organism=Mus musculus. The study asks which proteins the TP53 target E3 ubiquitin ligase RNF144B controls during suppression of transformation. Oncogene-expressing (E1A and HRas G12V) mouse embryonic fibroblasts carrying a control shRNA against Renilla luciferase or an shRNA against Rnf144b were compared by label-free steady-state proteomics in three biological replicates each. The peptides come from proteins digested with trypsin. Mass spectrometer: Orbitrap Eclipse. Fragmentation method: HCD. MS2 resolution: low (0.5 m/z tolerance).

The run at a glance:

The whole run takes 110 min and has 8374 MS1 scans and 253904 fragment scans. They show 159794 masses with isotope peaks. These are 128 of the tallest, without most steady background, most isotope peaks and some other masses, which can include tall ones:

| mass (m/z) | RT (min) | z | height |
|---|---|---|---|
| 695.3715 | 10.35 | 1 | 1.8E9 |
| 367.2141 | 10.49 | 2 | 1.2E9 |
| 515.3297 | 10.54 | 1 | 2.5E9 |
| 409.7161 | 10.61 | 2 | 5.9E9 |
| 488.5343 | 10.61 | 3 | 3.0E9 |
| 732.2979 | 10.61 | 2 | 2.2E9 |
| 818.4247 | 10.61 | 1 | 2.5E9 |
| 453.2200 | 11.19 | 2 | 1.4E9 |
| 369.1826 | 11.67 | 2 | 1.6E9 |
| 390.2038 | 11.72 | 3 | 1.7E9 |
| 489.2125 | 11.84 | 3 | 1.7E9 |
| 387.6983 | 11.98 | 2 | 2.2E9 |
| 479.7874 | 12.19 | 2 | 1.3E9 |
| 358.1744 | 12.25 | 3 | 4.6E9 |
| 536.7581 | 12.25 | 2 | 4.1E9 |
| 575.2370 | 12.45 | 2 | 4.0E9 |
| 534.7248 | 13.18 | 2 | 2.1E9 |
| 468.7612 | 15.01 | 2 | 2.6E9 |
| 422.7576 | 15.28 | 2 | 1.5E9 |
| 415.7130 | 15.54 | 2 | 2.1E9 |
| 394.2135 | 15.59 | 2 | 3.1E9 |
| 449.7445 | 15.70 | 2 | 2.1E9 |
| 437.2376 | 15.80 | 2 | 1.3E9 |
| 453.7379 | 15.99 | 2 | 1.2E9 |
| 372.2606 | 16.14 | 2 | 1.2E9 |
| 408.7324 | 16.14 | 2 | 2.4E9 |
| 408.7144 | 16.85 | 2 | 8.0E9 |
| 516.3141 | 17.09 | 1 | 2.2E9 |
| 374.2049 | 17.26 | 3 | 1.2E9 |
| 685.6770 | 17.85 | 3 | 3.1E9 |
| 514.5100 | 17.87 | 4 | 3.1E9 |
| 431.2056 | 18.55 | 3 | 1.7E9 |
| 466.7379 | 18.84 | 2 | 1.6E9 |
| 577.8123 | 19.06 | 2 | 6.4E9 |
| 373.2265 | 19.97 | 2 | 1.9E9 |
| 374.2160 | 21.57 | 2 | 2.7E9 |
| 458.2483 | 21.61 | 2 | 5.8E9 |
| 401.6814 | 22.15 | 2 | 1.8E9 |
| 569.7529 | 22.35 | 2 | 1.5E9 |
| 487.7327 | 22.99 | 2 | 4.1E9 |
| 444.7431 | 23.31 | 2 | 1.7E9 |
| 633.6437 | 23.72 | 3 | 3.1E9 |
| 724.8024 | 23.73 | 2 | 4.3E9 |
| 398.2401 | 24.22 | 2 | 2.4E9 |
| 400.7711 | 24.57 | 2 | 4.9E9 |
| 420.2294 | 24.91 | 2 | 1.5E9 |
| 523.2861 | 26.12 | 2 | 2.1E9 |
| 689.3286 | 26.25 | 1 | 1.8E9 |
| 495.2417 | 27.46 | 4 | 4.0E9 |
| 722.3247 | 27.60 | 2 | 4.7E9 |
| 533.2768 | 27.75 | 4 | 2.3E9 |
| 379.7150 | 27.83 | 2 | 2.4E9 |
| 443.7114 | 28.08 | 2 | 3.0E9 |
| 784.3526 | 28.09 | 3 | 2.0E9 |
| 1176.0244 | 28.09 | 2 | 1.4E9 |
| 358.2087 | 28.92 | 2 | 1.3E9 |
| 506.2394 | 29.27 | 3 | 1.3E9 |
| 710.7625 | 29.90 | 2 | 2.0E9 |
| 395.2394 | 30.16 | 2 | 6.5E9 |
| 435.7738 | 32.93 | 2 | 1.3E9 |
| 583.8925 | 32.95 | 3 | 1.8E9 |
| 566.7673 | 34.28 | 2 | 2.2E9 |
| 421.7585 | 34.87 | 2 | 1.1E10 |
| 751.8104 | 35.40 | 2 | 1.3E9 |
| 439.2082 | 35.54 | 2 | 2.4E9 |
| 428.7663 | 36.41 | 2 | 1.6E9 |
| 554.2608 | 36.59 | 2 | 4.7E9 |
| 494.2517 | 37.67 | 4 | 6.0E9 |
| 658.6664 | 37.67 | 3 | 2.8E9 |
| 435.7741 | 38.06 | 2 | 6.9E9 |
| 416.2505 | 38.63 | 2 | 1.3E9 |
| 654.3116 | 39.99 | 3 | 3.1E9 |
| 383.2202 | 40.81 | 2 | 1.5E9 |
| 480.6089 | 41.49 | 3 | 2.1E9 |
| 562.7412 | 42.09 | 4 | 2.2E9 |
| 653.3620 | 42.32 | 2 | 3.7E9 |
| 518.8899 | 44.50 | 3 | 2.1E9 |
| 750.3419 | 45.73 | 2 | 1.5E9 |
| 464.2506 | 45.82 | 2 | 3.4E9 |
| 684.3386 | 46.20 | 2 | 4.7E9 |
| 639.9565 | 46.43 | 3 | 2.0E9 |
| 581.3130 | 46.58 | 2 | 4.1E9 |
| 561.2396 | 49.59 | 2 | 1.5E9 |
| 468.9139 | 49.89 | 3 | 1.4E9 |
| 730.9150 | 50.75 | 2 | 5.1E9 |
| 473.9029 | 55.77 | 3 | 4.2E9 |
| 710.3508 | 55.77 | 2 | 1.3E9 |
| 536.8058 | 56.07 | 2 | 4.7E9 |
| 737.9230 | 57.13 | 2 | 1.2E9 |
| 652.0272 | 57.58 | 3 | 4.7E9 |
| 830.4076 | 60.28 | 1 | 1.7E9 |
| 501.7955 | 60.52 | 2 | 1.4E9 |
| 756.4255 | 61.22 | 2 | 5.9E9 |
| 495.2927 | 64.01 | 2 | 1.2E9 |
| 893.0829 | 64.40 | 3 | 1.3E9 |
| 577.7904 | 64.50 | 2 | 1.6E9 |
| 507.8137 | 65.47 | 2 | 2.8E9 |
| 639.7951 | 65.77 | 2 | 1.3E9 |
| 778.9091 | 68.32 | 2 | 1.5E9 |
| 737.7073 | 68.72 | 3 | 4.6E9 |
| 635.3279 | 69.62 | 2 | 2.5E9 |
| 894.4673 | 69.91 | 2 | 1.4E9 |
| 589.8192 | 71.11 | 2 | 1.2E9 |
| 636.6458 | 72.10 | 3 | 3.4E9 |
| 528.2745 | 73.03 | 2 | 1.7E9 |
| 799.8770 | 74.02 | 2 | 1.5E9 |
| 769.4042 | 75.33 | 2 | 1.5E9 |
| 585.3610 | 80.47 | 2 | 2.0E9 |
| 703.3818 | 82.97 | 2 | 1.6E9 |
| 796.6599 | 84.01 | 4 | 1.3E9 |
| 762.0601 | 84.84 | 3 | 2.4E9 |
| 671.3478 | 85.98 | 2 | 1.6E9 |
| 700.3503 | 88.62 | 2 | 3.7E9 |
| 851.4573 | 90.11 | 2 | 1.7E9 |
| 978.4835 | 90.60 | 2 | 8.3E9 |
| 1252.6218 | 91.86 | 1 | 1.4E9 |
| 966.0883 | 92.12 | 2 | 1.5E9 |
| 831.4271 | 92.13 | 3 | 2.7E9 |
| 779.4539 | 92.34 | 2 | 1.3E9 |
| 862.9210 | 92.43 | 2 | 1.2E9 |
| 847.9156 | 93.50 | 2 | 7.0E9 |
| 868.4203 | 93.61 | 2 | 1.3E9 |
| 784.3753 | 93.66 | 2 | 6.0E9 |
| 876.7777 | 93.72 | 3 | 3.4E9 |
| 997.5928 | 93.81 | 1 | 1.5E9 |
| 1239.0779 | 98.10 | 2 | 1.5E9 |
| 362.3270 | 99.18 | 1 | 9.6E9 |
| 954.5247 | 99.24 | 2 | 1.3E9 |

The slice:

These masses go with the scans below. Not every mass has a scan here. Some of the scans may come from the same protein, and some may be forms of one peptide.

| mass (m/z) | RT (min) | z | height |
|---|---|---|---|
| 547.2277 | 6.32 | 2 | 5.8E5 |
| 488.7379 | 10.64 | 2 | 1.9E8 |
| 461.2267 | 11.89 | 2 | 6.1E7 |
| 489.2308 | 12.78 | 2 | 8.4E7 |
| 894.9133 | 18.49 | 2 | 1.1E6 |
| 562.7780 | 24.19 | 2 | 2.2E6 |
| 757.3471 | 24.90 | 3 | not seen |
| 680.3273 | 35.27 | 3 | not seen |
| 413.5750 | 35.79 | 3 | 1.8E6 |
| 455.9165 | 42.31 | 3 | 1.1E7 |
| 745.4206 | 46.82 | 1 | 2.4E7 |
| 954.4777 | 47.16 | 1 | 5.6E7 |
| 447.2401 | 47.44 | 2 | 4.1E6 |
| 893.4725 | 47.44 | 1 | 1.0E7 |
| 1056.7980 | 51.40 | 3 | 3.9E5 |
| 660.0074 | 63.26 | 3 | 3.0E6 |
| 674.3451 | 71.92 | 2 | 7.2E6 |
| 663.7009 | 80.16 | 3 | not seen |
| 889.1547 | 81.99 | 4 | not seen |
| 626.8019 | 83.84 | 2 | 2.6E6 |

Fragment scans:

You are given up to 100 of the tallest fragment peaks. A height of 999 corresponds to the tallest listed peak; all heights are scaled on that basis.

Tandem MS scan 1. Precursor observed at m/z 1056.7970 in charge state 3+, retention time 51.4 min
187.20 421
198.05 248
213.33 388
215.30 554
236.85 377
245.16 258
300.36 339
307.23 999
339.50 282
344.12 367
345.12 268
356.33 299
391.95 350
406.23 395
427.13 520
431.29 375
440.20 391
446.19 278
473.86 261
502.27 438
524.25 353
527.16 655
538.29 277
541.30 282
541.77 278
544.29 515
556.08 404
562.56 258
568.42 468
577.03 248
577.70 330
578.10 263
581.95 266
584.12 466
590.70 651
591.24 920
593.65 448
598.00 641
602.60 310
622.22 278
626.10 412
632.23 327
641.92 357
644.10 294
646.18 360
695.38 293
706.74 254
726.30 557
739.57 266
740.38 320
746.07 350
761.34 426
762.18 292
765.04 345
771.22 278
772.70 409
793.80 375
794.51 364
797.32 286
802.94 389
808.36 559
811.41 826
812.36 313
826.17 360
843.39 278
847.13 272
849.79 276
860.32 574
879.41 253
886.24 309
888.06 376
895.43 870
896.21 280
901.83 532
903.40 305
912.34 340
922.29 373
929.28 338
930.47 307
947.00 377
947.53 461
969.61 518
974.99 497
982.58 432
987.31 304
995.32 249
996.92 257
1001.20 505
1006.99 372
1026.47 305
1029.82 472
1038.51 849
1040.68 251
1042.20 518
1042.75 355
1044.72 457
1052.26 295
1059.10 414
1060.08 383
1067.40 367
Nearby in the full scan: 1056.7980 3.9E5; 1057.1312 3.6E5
Ions assigned: 307.23 -> y2 +C[Carbamidomethyl]K, 406.23 -> y3 +V, 808.36 -> y7, 895.43 -> y8 +S, 215.30 -> b2 +VD, 344.12 -> b3 +E, 860.32 -> b8, 947.53 -> b9 +S, 879.41 -> b18++, 847.13 -> y16-H2O++, 843.39 -> b8-NH3, 187.20 -> a2
Top candidate: VDEETSQASPLEGGGSNVETPSTSAC[Carbamidomethyl]GNVC[Carbamidomethyl]K selected as M+1 (90%)
From: S1 RNA-binding domain-containing protein 1 (Srbd1, Q497V5)

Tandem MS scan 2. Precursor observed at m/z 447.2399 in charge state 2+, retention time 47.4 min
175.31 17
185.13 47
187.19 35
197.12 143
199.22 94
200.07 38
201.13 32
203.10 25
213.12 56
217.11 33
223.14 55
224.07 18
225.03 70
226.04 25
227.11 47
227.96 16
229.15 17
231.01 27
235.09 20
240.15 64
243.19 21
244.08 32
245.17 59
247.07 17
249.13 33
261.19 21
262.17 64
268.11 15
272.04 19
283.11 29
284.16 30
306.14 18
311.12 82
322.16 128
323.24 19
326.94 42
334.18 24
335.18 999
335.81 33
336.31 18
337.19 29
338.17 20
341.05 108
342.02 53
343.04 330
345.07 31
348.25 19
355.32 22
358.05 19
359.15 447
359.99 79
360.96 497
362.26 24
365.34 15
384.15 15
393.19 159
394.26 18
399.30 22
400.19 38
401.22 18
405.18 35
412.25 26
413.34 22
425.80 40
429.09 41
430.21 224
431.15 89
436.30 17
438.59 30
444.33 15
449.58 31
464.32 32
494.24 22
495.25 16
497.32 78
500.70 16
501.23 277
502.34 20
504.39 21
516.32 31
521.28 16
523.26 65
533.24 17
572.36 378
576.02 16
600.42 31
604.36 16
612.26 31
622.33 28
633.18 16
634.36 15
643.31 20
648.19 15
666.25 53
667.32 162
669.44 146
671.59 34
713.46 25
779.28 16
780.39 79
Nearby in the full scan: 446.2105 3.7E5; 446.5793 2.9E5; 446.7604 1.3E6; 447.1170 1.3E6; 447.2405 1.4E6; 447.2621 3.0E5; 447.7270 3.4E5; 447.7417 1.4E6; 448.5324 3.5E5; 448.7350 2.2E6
Ions assigned: 262.17 -> y2 +DK, 359.15 -> y3 +P, 430.21 -> y4 +A, 501.23 -> y5 +A, 572.36 -> y6 +A, 669.44 -> y7 +P, 335.18 -> y7++, 225.03 -> b2 +[Gln->pyro-Glu]-QL, 322.16 -> b3 +P, 393.19 -> b4 +A, 464.32 -> b5 +A, 244.08 -> y2-H2O, 412.25 -> y4-H2O, 197.12 -> a2, 359.99 -> y3 isotope, 394.26 -> b4 isotope, 431.15 -> y4 isotope, 502.34 -> y5 isotope
Top candidate: [Gln->pyro-Glu]-QLPAAAPDK (99%)
From: cAMP-regulated phosphoprotein 19 (Arpp19, P56212)

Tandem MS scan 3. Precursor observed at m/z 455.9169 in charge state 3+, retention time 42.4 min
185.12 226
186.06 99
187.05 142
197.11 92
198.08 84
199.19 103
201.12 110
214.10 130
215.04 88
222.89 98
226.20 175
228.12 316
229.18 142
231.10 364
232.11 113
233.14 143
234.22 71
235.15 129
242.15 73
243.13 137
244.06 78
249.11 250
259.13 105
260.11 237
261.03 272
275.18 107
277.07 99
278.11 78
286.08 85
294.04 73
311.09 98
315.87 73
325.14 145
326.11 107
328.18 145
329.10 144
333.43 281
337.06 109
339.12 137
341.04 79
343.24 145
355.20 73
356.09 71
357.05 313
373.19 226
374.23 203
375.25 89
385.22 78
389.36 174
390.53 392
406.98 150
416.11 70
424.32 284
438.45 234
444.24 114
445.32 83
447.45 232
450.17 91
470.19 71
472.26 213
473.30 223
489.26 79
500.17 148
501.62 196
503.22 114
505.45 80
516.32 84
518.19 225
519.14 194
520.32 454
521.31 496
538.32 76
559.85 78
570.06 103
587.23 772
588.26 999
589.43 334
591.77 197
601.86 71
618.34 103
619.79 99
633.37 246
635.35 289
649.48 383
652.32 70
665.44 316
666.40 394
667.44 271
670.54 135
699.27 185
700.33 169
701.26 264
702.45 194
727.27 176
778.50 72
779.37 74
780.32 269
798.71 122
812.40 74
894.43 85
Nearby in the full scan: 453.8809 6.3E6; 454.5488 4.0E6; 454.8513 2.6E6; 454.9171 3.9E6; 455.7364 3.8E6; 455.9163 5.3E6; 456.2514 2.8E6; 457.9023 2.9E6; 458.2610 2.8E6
Ions assigned: 275.18 -> y2 +KK, 389.36 -> y3 +N, 518.19 -> y4 +E, 665.44 -> y5 +F, 333.43 -> y5++, 778.50 -> y6 +L, 447.45 -> y7++ +D, 228.12 -> b2 +RA, 325.14 -> b3 +P, 472.26 -> b4 +F, 587.23 -> b5 +D, 294.04 -> b5++, 424.32 -> b7++ +LF
Top candidate: RAPFDLFENKK selected as M+1 (90%)
From: Heat shock protein HSP 90-beta (Hsp90ab1, P11499)

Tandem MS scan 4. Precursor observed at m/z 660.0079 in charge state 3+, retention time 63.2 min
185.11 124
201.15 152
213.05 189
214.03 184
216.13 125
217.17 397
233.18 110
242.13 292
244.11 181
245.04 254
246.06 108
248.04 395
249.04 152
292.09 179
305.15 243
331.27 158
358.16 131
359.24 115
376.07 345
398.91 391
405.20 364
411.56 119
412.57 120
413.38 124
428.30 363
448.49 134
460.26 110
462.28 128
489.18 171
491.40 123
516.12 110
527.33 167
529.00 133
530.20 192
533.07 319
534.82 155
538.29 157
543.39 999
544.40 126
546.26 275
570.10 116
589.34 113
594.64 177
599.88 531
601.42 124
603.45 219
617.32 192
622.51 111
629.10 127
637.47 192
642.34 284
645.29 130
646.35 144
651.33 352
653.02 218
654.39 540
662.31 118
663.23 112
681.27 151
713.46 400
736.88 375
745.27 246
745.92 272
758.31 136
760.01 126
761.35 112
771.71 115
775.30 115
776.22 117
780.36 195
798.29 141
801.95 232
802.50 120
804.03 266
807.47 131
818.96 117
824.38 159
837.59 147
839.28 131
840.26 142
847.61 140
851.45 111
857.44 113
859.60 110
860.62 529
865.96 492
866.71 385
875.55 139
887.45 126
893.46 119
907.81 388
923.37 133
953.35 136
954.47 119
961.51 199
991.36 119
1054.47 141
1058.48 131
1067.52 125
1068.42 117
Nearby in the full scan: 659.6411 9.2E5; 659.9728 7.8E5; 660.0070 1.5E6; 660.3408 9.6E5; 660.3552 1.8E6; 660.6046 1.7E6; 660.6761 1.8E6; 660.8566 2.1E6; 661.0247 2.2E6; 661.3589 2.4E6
Ions assigned: 530.20 -> y4, 645.29 -> y5 +D, 758.31 -> y6 +L, 887.45 -> y7 +E, 543.39 -> y9++ +PT, 599.88 -> y10++ +I, 681.27 -> y11++ +Y, 801.95 -> y13++ +IQ, 837.59 -> y14++ +A, 865.96 -> y15++ +G, 248.04 -> b2 +SC[Carbamidomethyl], 305.15 -> b3 +G, 376.07 -> b4 +A, 489.18 -> b5 +I, 617.32 -> b6 +Q, 780.36 -> b7 +Y, 893.46 -> b8 +I, 546.26 -> b10++ +PT, 654.39 -> precursor-H2O+++
Top candidate: SC[Carbamidomethyl]GAIQYIPTELDQVRK (99%)
From: Eukaryotic translation initiation factor 3 subunit M (Eif3m, Q99JX4)

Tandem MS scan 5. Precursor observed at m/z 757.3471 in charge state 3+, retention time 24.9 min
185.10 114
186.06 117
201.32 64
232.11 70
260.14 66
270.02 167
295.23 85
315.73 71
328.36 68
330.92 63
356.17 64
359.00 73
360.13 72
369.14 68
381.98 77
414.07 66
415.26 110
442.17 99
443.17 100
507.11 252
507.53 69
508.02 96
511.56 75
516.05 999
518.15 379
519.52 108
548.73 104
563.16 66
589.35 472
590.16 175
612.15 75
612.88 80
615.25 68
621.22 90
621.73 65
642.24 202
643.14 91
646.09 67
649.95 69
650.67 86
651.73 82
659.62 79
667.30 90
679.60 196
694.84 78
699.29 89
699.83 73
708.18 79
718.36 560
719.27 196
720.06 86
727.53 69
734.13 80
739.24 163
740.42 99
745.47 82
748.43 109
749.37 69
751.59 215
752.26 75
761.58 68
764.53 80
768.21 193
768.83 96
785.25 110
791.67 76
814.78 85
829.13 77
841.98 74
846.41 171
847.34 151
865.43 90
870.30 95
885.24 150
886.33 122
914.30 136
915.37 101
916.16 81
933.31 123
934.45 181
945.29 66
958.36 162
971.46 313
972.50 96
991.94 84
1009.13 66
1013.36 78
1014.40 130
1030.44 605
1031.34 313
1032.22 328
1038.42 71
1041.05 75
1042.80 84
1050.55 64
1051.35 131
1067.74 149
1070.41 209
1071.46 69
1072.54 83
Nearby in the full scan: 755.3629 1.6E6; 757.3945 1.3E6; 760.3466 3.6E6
Ions assigned: 232.11 -> y2 +GR, 518.15 -> y5 +GTQ, 589.35 -> y6 +A, 295.23 -> y6++, 718.36 -> y7 +E, 846.41 -> y8 +Q, 933.31 -> y9 +S, 1030.44 -> y10 +P, 516.05 -> y10++, 356.17 -> b4, 971.46 -> b10, 751.59 -> precursor-H2O+++, 590.16 -> y6 isotope, 719.27 -> y7 isotope, 972.50 -> b10 isotope, 1031.34 -> y10 isotope
Top candidate: GLGQADKDEGPGDPSQEAGTQGR (99%)
From: Opioid growth factor receptor (Ogfr, Q99PG2)

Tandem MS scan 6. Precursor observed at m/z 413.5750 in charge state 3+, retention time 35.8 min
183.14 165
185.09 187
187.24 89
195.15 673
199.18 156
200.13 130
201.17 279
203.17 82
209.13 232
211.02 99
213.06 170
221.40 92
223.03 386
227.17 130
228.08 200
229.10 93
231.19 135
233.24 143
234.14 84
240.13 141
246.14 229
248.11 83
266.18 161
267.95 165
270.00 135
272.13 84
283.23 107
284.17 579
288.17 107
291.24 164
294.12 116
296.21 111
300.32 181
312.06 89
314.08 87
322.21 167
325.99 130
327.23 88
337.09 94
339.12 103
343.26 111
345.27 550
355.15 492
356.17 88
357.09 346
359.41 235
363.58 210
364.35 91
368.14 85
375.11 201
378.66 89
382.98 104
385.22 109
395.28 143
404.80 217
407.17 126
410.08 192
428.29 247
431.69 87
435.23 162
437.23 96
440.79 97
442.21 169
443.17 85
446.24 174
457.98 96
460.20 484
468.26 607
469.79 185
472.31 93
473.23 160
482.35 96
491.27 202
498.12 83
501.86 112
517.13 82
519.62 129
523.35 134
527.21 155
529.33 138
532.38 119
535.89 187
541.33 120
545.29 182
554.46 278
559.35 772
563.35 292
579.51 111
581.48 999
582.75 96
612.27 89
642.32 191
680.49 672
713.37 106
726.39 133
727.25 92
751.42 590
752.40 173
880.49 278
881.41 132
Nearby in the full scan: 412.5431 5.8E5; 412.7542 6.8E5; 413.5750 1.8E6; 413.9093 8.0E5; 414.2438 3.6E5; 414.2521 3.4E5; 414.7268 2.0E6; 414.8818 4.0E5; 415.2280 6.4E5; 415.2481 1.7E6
Ions assigned: 284.17 -> y2 +HK, 355.15 -> y3 +A, 468.26 -> y4 +I, 581.48 -> y5 +L, 680.49 -> y6 +V, 751.42 -> y7 +A, 880.49 -> y8 +E, 440.79 -> y8++, 491.27 -> y9++ +T, 201.17 -> b2 +LS, 559.35 -> b6, 563.35 -> y11++ or y5-H2O, 356.17 -> y3 isotope, 752.40 -> y7 isotope, 881.41 -> y8 isotope
Top candidate: LSGTEAVLIAHK (99%)
From: Kinetochore-associated protein 1 (Kntc1, Q8C3Y4)

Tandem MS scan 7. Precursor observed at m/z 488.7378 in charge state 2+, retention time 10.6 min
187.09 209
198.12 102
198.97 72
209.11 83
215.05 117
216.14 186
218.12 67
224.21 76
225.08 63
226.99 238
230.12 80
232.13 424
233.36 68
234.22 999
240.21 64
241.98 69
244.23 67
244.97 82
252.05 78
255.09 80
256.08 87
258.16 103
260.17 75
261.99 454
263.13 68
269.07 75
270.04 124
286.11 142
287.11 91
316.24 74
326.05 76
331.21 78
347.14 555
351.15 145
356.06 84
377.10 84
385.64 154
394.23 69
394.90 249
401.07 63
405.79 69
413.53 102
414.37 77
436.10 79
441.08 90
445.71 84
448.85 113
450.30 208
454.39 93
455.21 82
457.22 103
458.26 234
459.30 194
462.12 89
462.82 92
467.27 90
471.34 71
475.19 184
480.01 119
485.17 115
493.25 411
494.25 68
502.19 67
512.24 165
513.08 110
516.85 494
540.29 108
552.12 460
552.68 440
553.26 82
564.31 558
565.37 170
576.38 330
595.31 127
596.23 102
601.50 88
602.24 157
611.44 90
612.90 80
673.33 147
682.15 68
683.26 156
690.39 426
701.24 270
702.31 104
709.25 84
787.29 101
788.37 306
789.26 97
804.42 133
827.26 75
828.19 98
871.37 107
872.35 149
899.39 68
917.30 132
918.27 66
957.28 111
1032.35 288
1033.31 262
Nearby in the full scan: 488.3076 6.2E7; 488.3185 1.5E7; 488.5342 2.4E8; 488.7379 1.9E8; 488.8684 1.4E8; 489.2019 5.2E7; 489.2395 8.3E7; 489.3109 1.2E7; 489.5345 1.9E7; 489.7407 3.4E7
Ions assigned: 234.22 -> y2 +SK, 347.14 -> y3 +L, 475.19 -> y4 +Q, 576.38 -> y5 +T, 690.39 -> y6 +N, 804.42 -> y7 +N, 401.07 -> b4, 502.19 -> b5 +T, 216.14 -> y2-H2O, 269.07 -> b3-H2O, 270.04 -> b3-NH3, 485.17 -> b5-NH3, 480.01 -> precursor-H2O++
Top candidate: DGNNTQLSK (99%)
From: Protein S100-A11 (S100a11, P50543)

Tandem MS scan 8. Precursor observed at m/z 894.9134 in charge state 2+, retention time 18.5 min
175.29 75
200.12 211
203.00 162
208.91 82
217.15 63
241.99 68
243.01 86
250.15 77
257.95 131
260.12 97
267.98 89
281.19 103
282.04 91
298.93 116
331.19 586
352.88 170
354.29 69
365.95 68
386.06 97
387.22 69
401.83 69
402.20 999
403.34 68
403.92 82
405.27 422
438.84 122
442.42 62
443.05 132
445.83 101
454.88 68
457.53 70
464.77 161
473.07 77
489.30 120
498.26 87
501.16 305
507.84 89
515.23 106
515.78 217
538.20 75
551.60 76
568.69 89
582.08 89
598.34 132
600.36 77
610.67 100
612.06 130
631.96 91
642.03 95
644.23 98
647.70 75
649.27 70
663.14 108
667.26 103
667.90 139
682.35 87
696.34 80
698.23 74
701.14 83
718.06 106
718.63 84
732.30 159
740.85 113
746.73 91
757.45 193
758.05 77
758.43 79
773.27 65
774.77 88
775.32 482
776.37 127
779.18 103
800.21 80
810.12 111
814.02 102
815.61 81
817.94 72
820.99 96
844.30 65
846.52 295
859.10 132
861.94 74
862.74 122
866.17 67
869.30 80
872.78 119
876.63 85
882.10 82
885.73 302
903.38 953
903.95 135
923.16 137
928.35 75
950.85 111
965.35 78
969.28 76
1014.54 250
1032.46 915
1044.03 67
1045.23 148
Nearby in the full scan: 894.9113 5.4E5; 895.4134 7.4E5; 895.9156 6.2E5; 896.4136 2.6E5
Ions assigned: 405.27 -> y3 +EEK, 775.32 -> y7, 846.52 -> y8 +A, 903.38 -> y9 +G, 1032.46 -> y10 +E, 203.00 -> b2 +AM, 331.19 -> b3 +Q, 402.20 -> b4 +A, 501.16 -> b5 +V, 757.45 -> b7 +QQ, 1014.54 -> b10 +EGA, 515.23 -> y4-H2O, 869.30 -> b8-NH3, 175.29 -> a2, 885.73 -> precursor-H2O++, 403.34 -> b4 isotope, 776.37 -> y7 isotope
Top candidate: AMQAVQQEGAGGQQEEK (99%)
From: Mitotic checkpoint serine/threonine-protein kinase BUB1 beta (Bub1b, Q9Z1S0)

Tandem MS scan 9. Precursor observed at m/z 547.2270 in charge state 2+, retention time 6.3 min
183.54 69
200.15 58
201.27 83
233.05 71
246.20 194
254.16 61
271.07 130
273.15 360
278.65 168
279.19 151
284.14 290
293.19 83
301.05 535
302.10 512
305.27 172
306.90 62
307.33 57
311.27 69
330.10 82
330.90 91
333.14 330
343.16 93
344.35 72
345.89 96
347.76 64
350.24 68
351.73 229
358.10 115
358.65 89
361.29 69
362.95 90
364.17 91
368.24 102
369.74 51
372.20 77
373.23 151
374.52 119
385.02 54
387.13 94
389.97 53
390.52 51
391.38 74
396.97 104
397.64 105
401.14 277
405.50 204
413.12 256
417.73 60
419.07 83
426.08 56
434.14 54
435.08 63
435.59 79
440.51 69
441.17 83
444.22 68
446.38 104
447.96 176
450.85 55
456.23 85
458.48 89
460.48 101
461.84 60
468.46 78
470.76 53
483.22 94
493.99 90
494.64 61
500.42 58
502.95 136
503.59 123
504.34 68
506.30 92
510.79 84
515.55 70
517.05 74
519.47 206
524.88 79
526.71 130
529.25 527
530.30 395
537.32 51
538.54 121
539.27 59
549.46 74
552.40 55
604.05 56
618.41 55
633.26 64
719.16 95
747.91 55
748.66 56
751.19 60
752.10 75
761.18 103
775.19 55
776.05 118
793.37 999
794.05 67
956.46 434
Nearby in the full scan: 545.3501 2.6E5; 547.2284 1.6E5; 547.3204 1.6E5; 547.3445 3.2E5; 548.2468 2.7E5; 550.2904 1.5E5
Ions assigned: 333.14 -> y3 +TGR, 633.26 -> y6 +NAD, 793.37 -> y7 +C[Carbamidomethyl], 956.46 -> y8 +Y, 301.05 -> b2 +HY, 761.18 -> b6, 273.15 -> a2, 538.54 -> precursor-H2O++
Top candidate: HYC[Carbamidomethyl]NADTGR (99%)
From: Kinetochore-associated protein 1 (Kntc1, Q8C3Y4)

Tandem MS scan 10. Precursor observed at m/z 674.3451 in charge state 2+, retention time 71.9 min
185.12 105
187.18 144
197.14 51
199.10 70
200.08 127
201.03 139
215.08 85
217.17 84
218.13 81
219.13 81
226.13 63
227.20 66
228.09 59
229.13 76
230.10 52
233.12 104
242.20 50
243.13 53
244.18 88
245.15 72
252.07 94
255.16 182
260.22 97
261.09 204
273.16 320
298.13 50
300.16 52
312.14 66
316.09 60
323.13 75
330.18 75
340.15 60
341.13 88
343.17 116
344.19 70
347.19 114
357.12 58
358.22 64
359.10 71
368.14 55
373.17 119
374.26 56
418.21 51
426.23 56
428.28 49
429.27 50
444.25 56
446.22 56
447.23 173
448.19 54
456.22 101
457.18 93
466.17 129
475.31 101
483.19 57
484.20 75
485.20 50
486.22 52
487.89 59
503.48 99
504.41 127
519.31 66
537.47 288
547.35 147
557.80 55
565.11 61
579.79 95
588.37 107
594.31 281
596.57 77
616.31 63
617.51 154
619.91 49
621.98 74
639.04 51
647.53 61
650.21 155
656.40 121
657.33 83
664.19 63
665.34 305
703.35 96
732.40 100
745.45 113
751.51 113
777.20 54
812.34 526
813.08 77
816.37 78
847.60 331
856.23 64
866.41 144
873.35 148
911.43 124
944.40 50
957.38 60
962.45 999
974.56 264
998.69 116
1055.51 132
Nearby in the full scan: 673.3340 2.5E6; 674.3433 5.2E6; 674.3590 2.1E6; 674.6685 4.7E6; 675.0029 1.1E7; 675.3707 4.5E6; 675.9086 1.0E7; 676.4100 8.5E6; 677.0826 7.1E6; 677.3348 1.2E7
Ions assigned: 260.22 -> y2 +LK, 503.48 -> y4 +EN, 616.31 -> y5 +L, 745.45 -> y6 +E, 873.35 -> y7 +Q, 261.09 -> b2 +EM, 475.31 -> b4 +LT, 732.40 -> b6 +QE, 242.20 -> y2-H2O, 486.22 -> y4-NH3, 233.12 -> a2, 447.23 -> a4, 974.56 -> y8 or b8, 665.34 -> precursor-H2O++
Top candidate: EMLTQELENLK (99%)
From: Pericentrin (Pcnt, P48725)

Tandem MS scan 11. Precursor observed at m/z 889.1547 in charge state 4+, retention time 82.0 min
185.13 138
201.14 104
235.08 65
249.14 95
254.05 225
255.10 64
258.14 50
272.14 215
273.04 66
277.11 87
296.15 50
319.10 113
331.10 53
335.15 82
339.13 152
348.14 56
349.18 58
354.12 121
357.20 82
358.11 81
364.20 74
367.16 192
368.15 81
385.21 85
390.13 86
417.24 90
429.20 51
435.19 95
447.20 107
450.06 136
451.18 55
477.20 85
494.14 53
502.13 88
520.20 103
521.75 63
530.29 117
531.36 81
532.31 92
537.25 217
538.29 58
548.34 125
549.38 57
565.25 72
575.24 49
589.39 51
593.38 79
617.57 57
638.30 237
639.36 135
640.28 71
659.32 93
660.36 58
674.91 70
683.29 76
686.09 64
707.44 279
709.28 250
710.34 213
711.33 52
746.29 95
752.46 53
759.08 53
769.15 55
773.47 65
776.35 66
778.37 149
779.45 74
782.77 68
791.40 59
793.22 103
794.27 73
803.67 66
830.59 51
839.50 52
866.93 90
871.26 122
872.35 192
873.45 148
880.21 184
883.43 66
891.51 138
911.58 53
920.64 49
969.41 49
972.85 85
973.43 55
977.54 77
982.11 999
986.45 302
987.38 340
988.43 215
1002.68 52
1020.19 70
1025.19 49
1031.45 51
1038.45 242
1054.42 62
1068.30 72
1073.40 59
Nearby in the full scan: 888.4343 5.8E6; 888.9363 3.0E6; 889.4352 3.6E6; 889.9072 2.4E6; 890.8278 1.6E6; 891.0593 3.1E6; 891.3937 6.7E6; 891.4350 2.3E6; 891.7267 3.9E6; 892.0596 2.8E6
Ions assigned: 335.15 -> y2 +C[Carbamidomethyl]R, 450.06 -> y3 +D, 707.44 -> y5 +PC[Carbamidomethyl], 778.37 -> y6 +A, 891.51 -> y7 +I, 1054.42 -> y8 +Y, 982.11 -> y17++, 1038.45 -> y18++ +I, 331.10 -> b3 +NSE, 494.14 -> b4 +Y, 593.38 -> b5 +V, 793.22 -> b7 +AE, 185.13 -> b2-NH3, 477.20 -> b4-NH3, 776.35 -> b7-NH3, 986.45 -> b9-NH3, 451.18 -> y3 isotope, 779.45 -> y6 isotope
Top candidate: NSEYVAEPIQAYIIPSGDAHQSEYIAPC[Carbamidomethyl]DC[Carbamidomethyl]R (90%)
From: Xaa-Pro aminopeptidase 1 (Xpnpep1, Q6P1B1)

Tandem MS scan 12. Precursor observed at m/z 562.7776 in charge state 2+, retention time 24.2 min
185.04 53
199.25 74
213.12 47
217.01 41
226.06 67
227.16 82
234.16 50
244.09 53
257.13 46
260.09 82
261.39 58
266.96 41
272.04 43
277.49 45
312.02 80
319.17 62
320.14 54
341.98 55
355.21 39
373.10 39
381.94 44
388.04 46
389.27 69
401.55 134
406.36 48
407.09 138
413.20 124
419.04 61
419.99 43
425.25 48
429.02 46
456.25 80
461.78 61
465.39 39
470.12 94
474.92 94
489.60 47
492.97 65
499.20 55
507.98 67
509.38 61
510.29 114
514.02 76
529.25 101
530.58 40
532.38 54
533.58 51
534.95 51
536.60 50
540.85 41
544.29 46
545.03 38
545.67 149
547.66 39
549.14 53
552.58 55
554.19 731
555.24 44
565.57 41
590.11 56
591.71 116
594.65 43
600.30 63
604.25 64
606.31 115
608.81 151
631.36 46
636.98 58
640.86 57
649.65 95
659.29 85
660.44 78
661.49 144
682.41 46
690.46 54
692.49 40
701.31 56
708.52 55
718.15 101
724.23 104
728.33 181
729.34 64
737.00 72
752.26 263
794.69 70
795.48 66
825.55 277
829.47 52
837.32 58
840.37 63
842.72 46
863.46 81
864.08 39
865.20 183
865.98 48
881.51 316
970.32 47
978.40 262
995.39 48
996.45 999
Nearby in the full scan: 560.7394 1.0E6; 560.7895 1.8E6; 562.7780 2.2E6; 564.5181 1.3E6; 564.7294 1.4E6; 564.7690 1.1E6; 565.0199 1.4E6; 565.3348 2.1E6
Ions assigned: 260.09 -> y2 +LK, 407.09 -> y3 +F, 752.26 -> y6 +SEE, 881.51 -> y7 +E, 996.45 -> y8 +D, 244.09 -> b2 +KD, 373.10 -> b3 +E, 718.15 -> b6 +SEE, 865.20 -> b7 +F, 978.40 -> b8 +L, 226.06 -> b2-H2O, 227.16 -> b2-NH3
Top candidate: KDESEEFLK (98%)
From: Kinetochore-associated protein 1 (Kntc1, Q8C3Y4)

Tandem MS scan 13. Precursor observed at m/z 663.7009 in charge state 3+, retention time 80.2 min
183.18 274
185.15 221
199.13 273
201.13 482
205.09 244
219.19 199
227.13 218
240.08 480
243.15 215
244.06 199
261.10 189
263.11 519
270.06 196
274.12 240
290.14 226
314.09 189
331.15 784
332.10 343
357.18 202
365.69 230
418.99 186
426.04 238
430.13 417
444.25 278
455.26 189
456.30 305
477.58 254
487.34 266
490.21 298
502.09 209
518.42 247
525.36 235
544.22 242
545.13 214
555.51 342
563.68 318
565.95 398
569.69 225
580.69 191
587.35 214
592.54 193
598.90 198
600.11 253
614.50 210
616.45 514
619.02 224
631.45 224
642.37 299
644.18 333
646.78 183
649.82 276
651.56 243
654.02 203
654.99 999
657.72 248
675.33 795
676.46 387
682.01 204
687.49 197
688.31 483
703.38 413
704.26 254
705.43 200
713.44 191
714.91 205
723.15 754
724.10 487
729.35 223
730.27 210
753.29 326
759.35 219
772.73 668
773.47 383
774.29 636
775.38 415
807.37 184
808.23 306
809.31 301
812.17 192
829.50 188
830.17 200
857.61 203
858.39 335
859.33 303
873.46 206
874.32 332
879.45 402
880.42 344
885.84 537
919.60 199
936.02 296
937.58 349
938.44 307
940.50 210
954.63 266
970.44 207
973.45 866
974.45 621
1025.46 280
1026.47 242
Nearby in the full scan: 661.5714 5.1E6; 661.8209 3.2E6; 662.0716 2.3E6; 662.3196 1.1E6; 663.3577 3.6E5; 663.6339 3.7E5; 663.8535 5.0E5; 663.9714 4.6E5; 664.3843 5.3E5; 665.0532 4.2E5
Ions assigned: 675.33 -> y7, 774.29 -> y8 +V, 565.95 -> y11++ +DLQ, 357.18 -> b3 +RSI, 456.30 -> b4 +V, 616.45 -> b5 +C[Carbamidomethyl], 729.35 -> b6 +L, 858.39 -> b7 +E, 973.45 -> b8 +D, 487.34 -> b8++, 676.46 -> y7 isotope, 775.38 -> y8 isotope, 974.45 -> b8 isotope
Top candidate: RSIVC[Carbamidomethyl]LEDLQVGTVLTGK selected as M+1 (99%)
From: S1 RNA-binding domain-containing protein 1 (Srbd1, Q497V5)

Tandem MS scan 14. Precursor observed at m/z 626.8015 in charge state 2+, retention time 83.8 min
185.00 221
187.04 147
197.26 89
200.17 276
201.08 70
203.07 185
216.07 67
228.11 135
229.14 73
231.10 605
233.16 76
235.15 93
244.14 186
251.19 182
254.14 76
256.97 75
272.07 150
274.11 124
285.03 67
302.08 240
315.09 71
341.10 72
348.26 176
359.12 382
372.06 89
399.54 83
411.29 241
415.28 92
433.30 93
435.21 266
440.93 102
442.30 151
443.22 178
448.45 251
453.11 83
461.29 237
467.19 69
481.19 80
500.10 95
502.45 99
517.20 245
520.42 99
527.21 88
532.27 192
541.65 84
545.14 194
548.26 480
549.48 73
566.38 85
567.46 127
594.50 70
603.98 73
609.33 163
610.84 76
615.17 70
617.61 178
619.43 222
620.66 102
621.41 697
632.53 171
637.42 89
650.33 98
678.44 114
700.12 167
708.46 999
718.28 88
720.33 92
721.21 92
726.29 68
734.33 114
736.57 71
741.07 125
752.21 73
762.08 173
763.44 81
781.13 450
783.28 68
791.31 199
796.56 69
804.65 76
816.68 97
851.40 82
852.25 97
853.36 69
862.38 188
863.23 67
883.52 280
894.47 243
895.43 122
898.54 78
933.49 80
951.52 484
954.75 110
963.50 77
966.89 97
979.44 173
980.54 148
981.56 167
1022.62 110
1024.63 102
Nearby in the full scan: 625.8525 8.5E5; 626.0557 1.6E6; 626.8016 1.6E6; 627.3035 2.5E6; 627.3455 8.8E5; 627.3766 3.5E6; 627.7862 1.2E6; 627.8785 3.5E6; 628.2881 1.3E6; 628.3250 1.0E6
Ions assigned: 411.29 -> y4, 621.41 -> y6 +PL, 708.46 -> y7 +S, 894.47 -> y8 +W, 951.52 -> y9 +G, 1022.62 -> y10 +A, 231.10 -> b2 +DD, 302.08 -> b3 +A, 359.12 -> b4 +G, 545.14 -> b5 +W, 979.44 -> b9, 933.49 -> y9-H2O, 341.10 -> b4-H2O, 527.21 -> b5-H2O, 203.07 -> a2, 517.20 -> a5, 274.11 -> a3 or y3, 895.43 -> y8 isotope
Top candidate: DDAGWSPLHIAA (99%)
From: 26S proteasome non-ATPase regulatory subunit 10 (Psmd10, Q9Z2X2)

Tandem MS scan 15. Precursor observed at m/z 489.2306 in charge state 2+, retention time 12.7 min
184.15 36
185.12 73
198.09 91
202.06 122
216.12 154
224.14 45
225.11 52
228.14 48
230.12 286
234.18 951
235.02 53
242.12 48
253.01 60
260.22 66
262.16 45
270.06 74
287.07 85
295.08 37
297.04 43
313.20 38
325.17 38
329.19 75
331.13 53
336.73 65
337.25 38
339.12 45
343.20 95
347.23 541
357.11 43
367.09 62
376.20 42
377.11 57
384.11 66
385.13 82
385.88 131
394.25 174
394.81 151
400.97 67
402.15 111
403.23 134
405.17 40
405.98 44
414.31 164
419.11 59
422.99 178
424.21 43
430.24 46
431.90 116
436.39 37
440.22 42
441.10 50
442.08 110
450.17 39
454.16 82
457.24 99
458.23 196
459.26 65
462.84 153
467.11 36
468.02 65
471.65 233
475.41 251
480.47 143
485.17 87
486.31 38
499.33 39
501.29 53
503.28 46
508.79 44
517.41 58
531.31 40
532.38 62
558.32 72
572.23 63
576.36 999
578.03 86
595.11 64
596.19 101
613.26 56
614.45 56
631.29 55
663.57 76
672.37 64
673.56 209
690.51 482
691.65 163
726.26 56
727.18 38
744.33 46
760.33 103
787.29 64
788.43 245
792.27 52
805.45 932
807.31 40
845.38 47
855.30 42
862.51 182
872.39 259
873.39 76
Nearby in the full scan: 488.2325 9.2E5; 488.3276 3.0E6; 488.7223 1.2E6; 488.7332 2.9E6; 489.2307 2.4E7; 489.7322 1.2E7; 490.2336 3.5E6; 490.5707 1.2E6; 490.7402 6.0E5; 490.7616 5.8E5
Relative to scan 7, this peptide measures about 0.99 Da heavier. Shared peaks include scan 7's y2, y3, y4 and y5.
Ions assigned: 234.18 -> y2 +SK, 347.23 -> y3 +L, 475.41 -> y4 +Q, 576.36 -> y5 +T, 805.45 -> y7 +NN[Deamidated], 403.23 -> y7++, 862.51 -> y8 +G, 431.90 -> y8++, 287.07 -> b3 +DGN, 402.15 -> b4 +N[Deamidated], 503.28 -> b5 +T, 631.29 -> b6 +Q, 744.33 -> b7 +L, 216.12 -> y2-H2O, 558.32 -> y5-H2O, 788.43 -> y7-NH3, 270.06 -> b3-NH3, 384.11 -> b4-H2O, 385.13 -> b4-NH3, 485.17 -> b5-H2O, 613.26 -> b6-H2O, 480.47 -> precursor-H2O++, 486.31 -> b5-H2O isotope
Top candidate: DGNN[Deamidated]TQLSK (70%); or DGN[Deamidated]NTQLSK (30%)
The doubt is over which residue is modified.
From: Protein S100-A11 (S100a11, P50543)

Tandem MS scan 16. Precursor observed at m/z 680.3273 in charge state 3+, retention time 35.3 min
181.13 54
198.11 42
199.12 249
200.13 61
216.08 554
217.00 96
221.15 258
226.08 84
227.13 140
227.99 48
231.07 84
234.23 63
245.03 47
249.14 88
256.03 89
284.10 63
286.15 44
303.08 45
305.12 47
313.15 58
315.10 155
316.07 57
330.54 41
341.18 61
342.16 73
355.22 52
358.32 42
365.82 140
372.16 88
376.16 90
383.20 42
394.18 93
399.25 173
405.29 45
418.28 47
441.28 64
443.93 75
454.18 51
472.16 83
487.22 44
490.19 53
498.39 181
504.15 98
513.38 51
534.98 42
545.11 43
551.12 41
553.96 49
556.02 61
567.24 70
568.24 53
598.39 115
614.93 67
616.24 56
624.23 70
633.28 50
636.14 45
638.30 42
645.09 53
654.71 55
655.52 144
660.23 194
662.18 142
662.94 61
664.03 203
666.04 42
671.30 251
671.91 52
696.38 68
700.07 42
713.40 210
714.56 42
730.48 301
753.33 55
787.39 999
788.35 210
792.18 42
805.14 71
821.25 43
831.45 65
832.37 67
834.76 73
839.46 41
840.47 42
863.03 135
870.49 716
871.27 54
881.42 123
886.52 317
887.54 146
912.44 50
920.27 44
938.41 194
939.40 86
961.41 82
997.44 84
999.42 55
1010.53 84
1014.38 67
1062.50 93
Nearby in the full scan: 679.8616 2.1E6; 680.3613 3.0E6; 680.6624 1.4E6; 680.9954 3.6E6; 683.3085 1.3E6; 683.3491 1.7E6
Ions assigned: 234.23 -> y2 +SK, 305.12 -> y3 +A, 376.16 -> y4 +A, 504.15 -> y5 +Q, 633.28 -> y6 +E, 730.48 -> y7 +P, 365.82 -> y7++, 787.39 -> y8 +G, 394.18 -> y8++, 886.52 -> y9 +V, 1014.38 -> y10 +Q, 664.03 -> y13++ +PQS, 863.03 -> y17++, 912.44 -> y18++ +V, 216.08 -> b2 +SQ, 315.10 -> b3 +V, 372.16 -> b4 +G, 598.39 -> b6 +PE, 713.40 -> b7 +D, 938.41 -> b9 +PQ, 198.11 -> b2-H2O, 199.12 -> b2-NH3, 714.56 -> b7 isotope, 788.35 -> y8 isotope, 887.54 -> y9 isotope, 939.40 -> b9 isotope
Top candidate: SQVGPEDPQSQVGPEQAASK (99%)
From: Opioid growth factor receptor (Ogfr, Q99PG2)

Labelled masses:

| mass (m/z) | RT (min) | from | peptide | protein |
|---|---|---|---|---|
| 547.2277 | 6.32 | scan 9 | HYC[Carbamidomethyl]NADTGR | Kntc1 |
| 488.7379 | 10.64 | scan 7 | DGNNTQLSK | S100a11 |
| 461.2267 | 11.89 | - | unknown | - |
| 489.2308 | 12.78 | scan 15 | DGNN[Deamidated]TQLSK (site uncertain) | S100a11 |
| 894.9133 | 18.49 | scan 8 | AMQAVQQEGAGGQQEEK | Bub1b |
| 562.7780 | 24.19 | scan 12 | KDESEEFLK | Kntc1 |
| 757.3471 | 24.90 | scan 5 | GLGQADKDEGPGDPSQEAGTQGR | Ogfr |
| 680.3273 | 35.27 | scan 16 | SQVGPEDPQSQVGPEQAASK | Ogfr |
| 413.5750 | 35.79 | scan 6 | LSGTEAVLIAHK | Kntc1 |
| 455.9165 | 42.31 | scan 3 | RAPFDLFENKK selected as M+1 | Hsp90ab1 |
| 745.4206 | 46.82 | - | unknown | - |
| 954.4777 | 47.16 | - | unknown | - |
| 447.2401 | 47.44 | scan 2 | [Gln->pyro-Glu]-QLPAAAPDK | Arpp19 |
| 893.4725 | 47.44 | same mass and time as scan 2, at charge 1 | [Gln->pyro-Glu]-QLPAAAPDK | Arpp19 |
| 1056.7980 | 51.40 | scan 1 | VDEETSQASPLEGGGSNVETPSTSAC[Carbamidomethyl]GNVC[Carbamidomethyl]K selected as M+1 | Srbd1 |
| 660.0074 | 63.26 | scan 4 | SC[Carbamidomethyl]GAIQYIPTELDQVRK | Eif3m |
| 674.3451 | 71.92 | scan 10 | EMLTQELENLK | Pcnt |
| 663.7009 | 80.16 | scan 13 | RSIVC[Carbamidomethyl]LEDLQVGTVLTGK selected as M+1 | Srbd1 |
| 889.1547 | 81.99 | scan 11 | NSEYVAEPIQAYIIPSGDAHQSEYIAPC[Carbamidomethyl]DC[Carbamidomethyl]R | Xpnpep1 |
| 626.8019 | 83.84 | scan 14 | DDAGWSPLHIAA | Psmd10 |

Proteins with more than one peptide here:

- Scans 1 and 13: 2 peptides of S1 RNA-binding domain-containing protein 1 (Srbd1, Q497V5). These scans cover residues 131-161 and 895-912 of its 982 residues.
- Scans 5 and 16: 2 peptides of Opioid growth factor receptor (Ogfr, Q99PG2). These scans cover residues 296-318 and 581-600 of its 633 residues.
- Scans 6, 9 and 12: 3 peptides of Kinetochore-associated protein 1 (Kntc1, Q8C3Y4). These scans cover residues 977-985, 1093-1101 and 1744-1755 of its 2207 residues.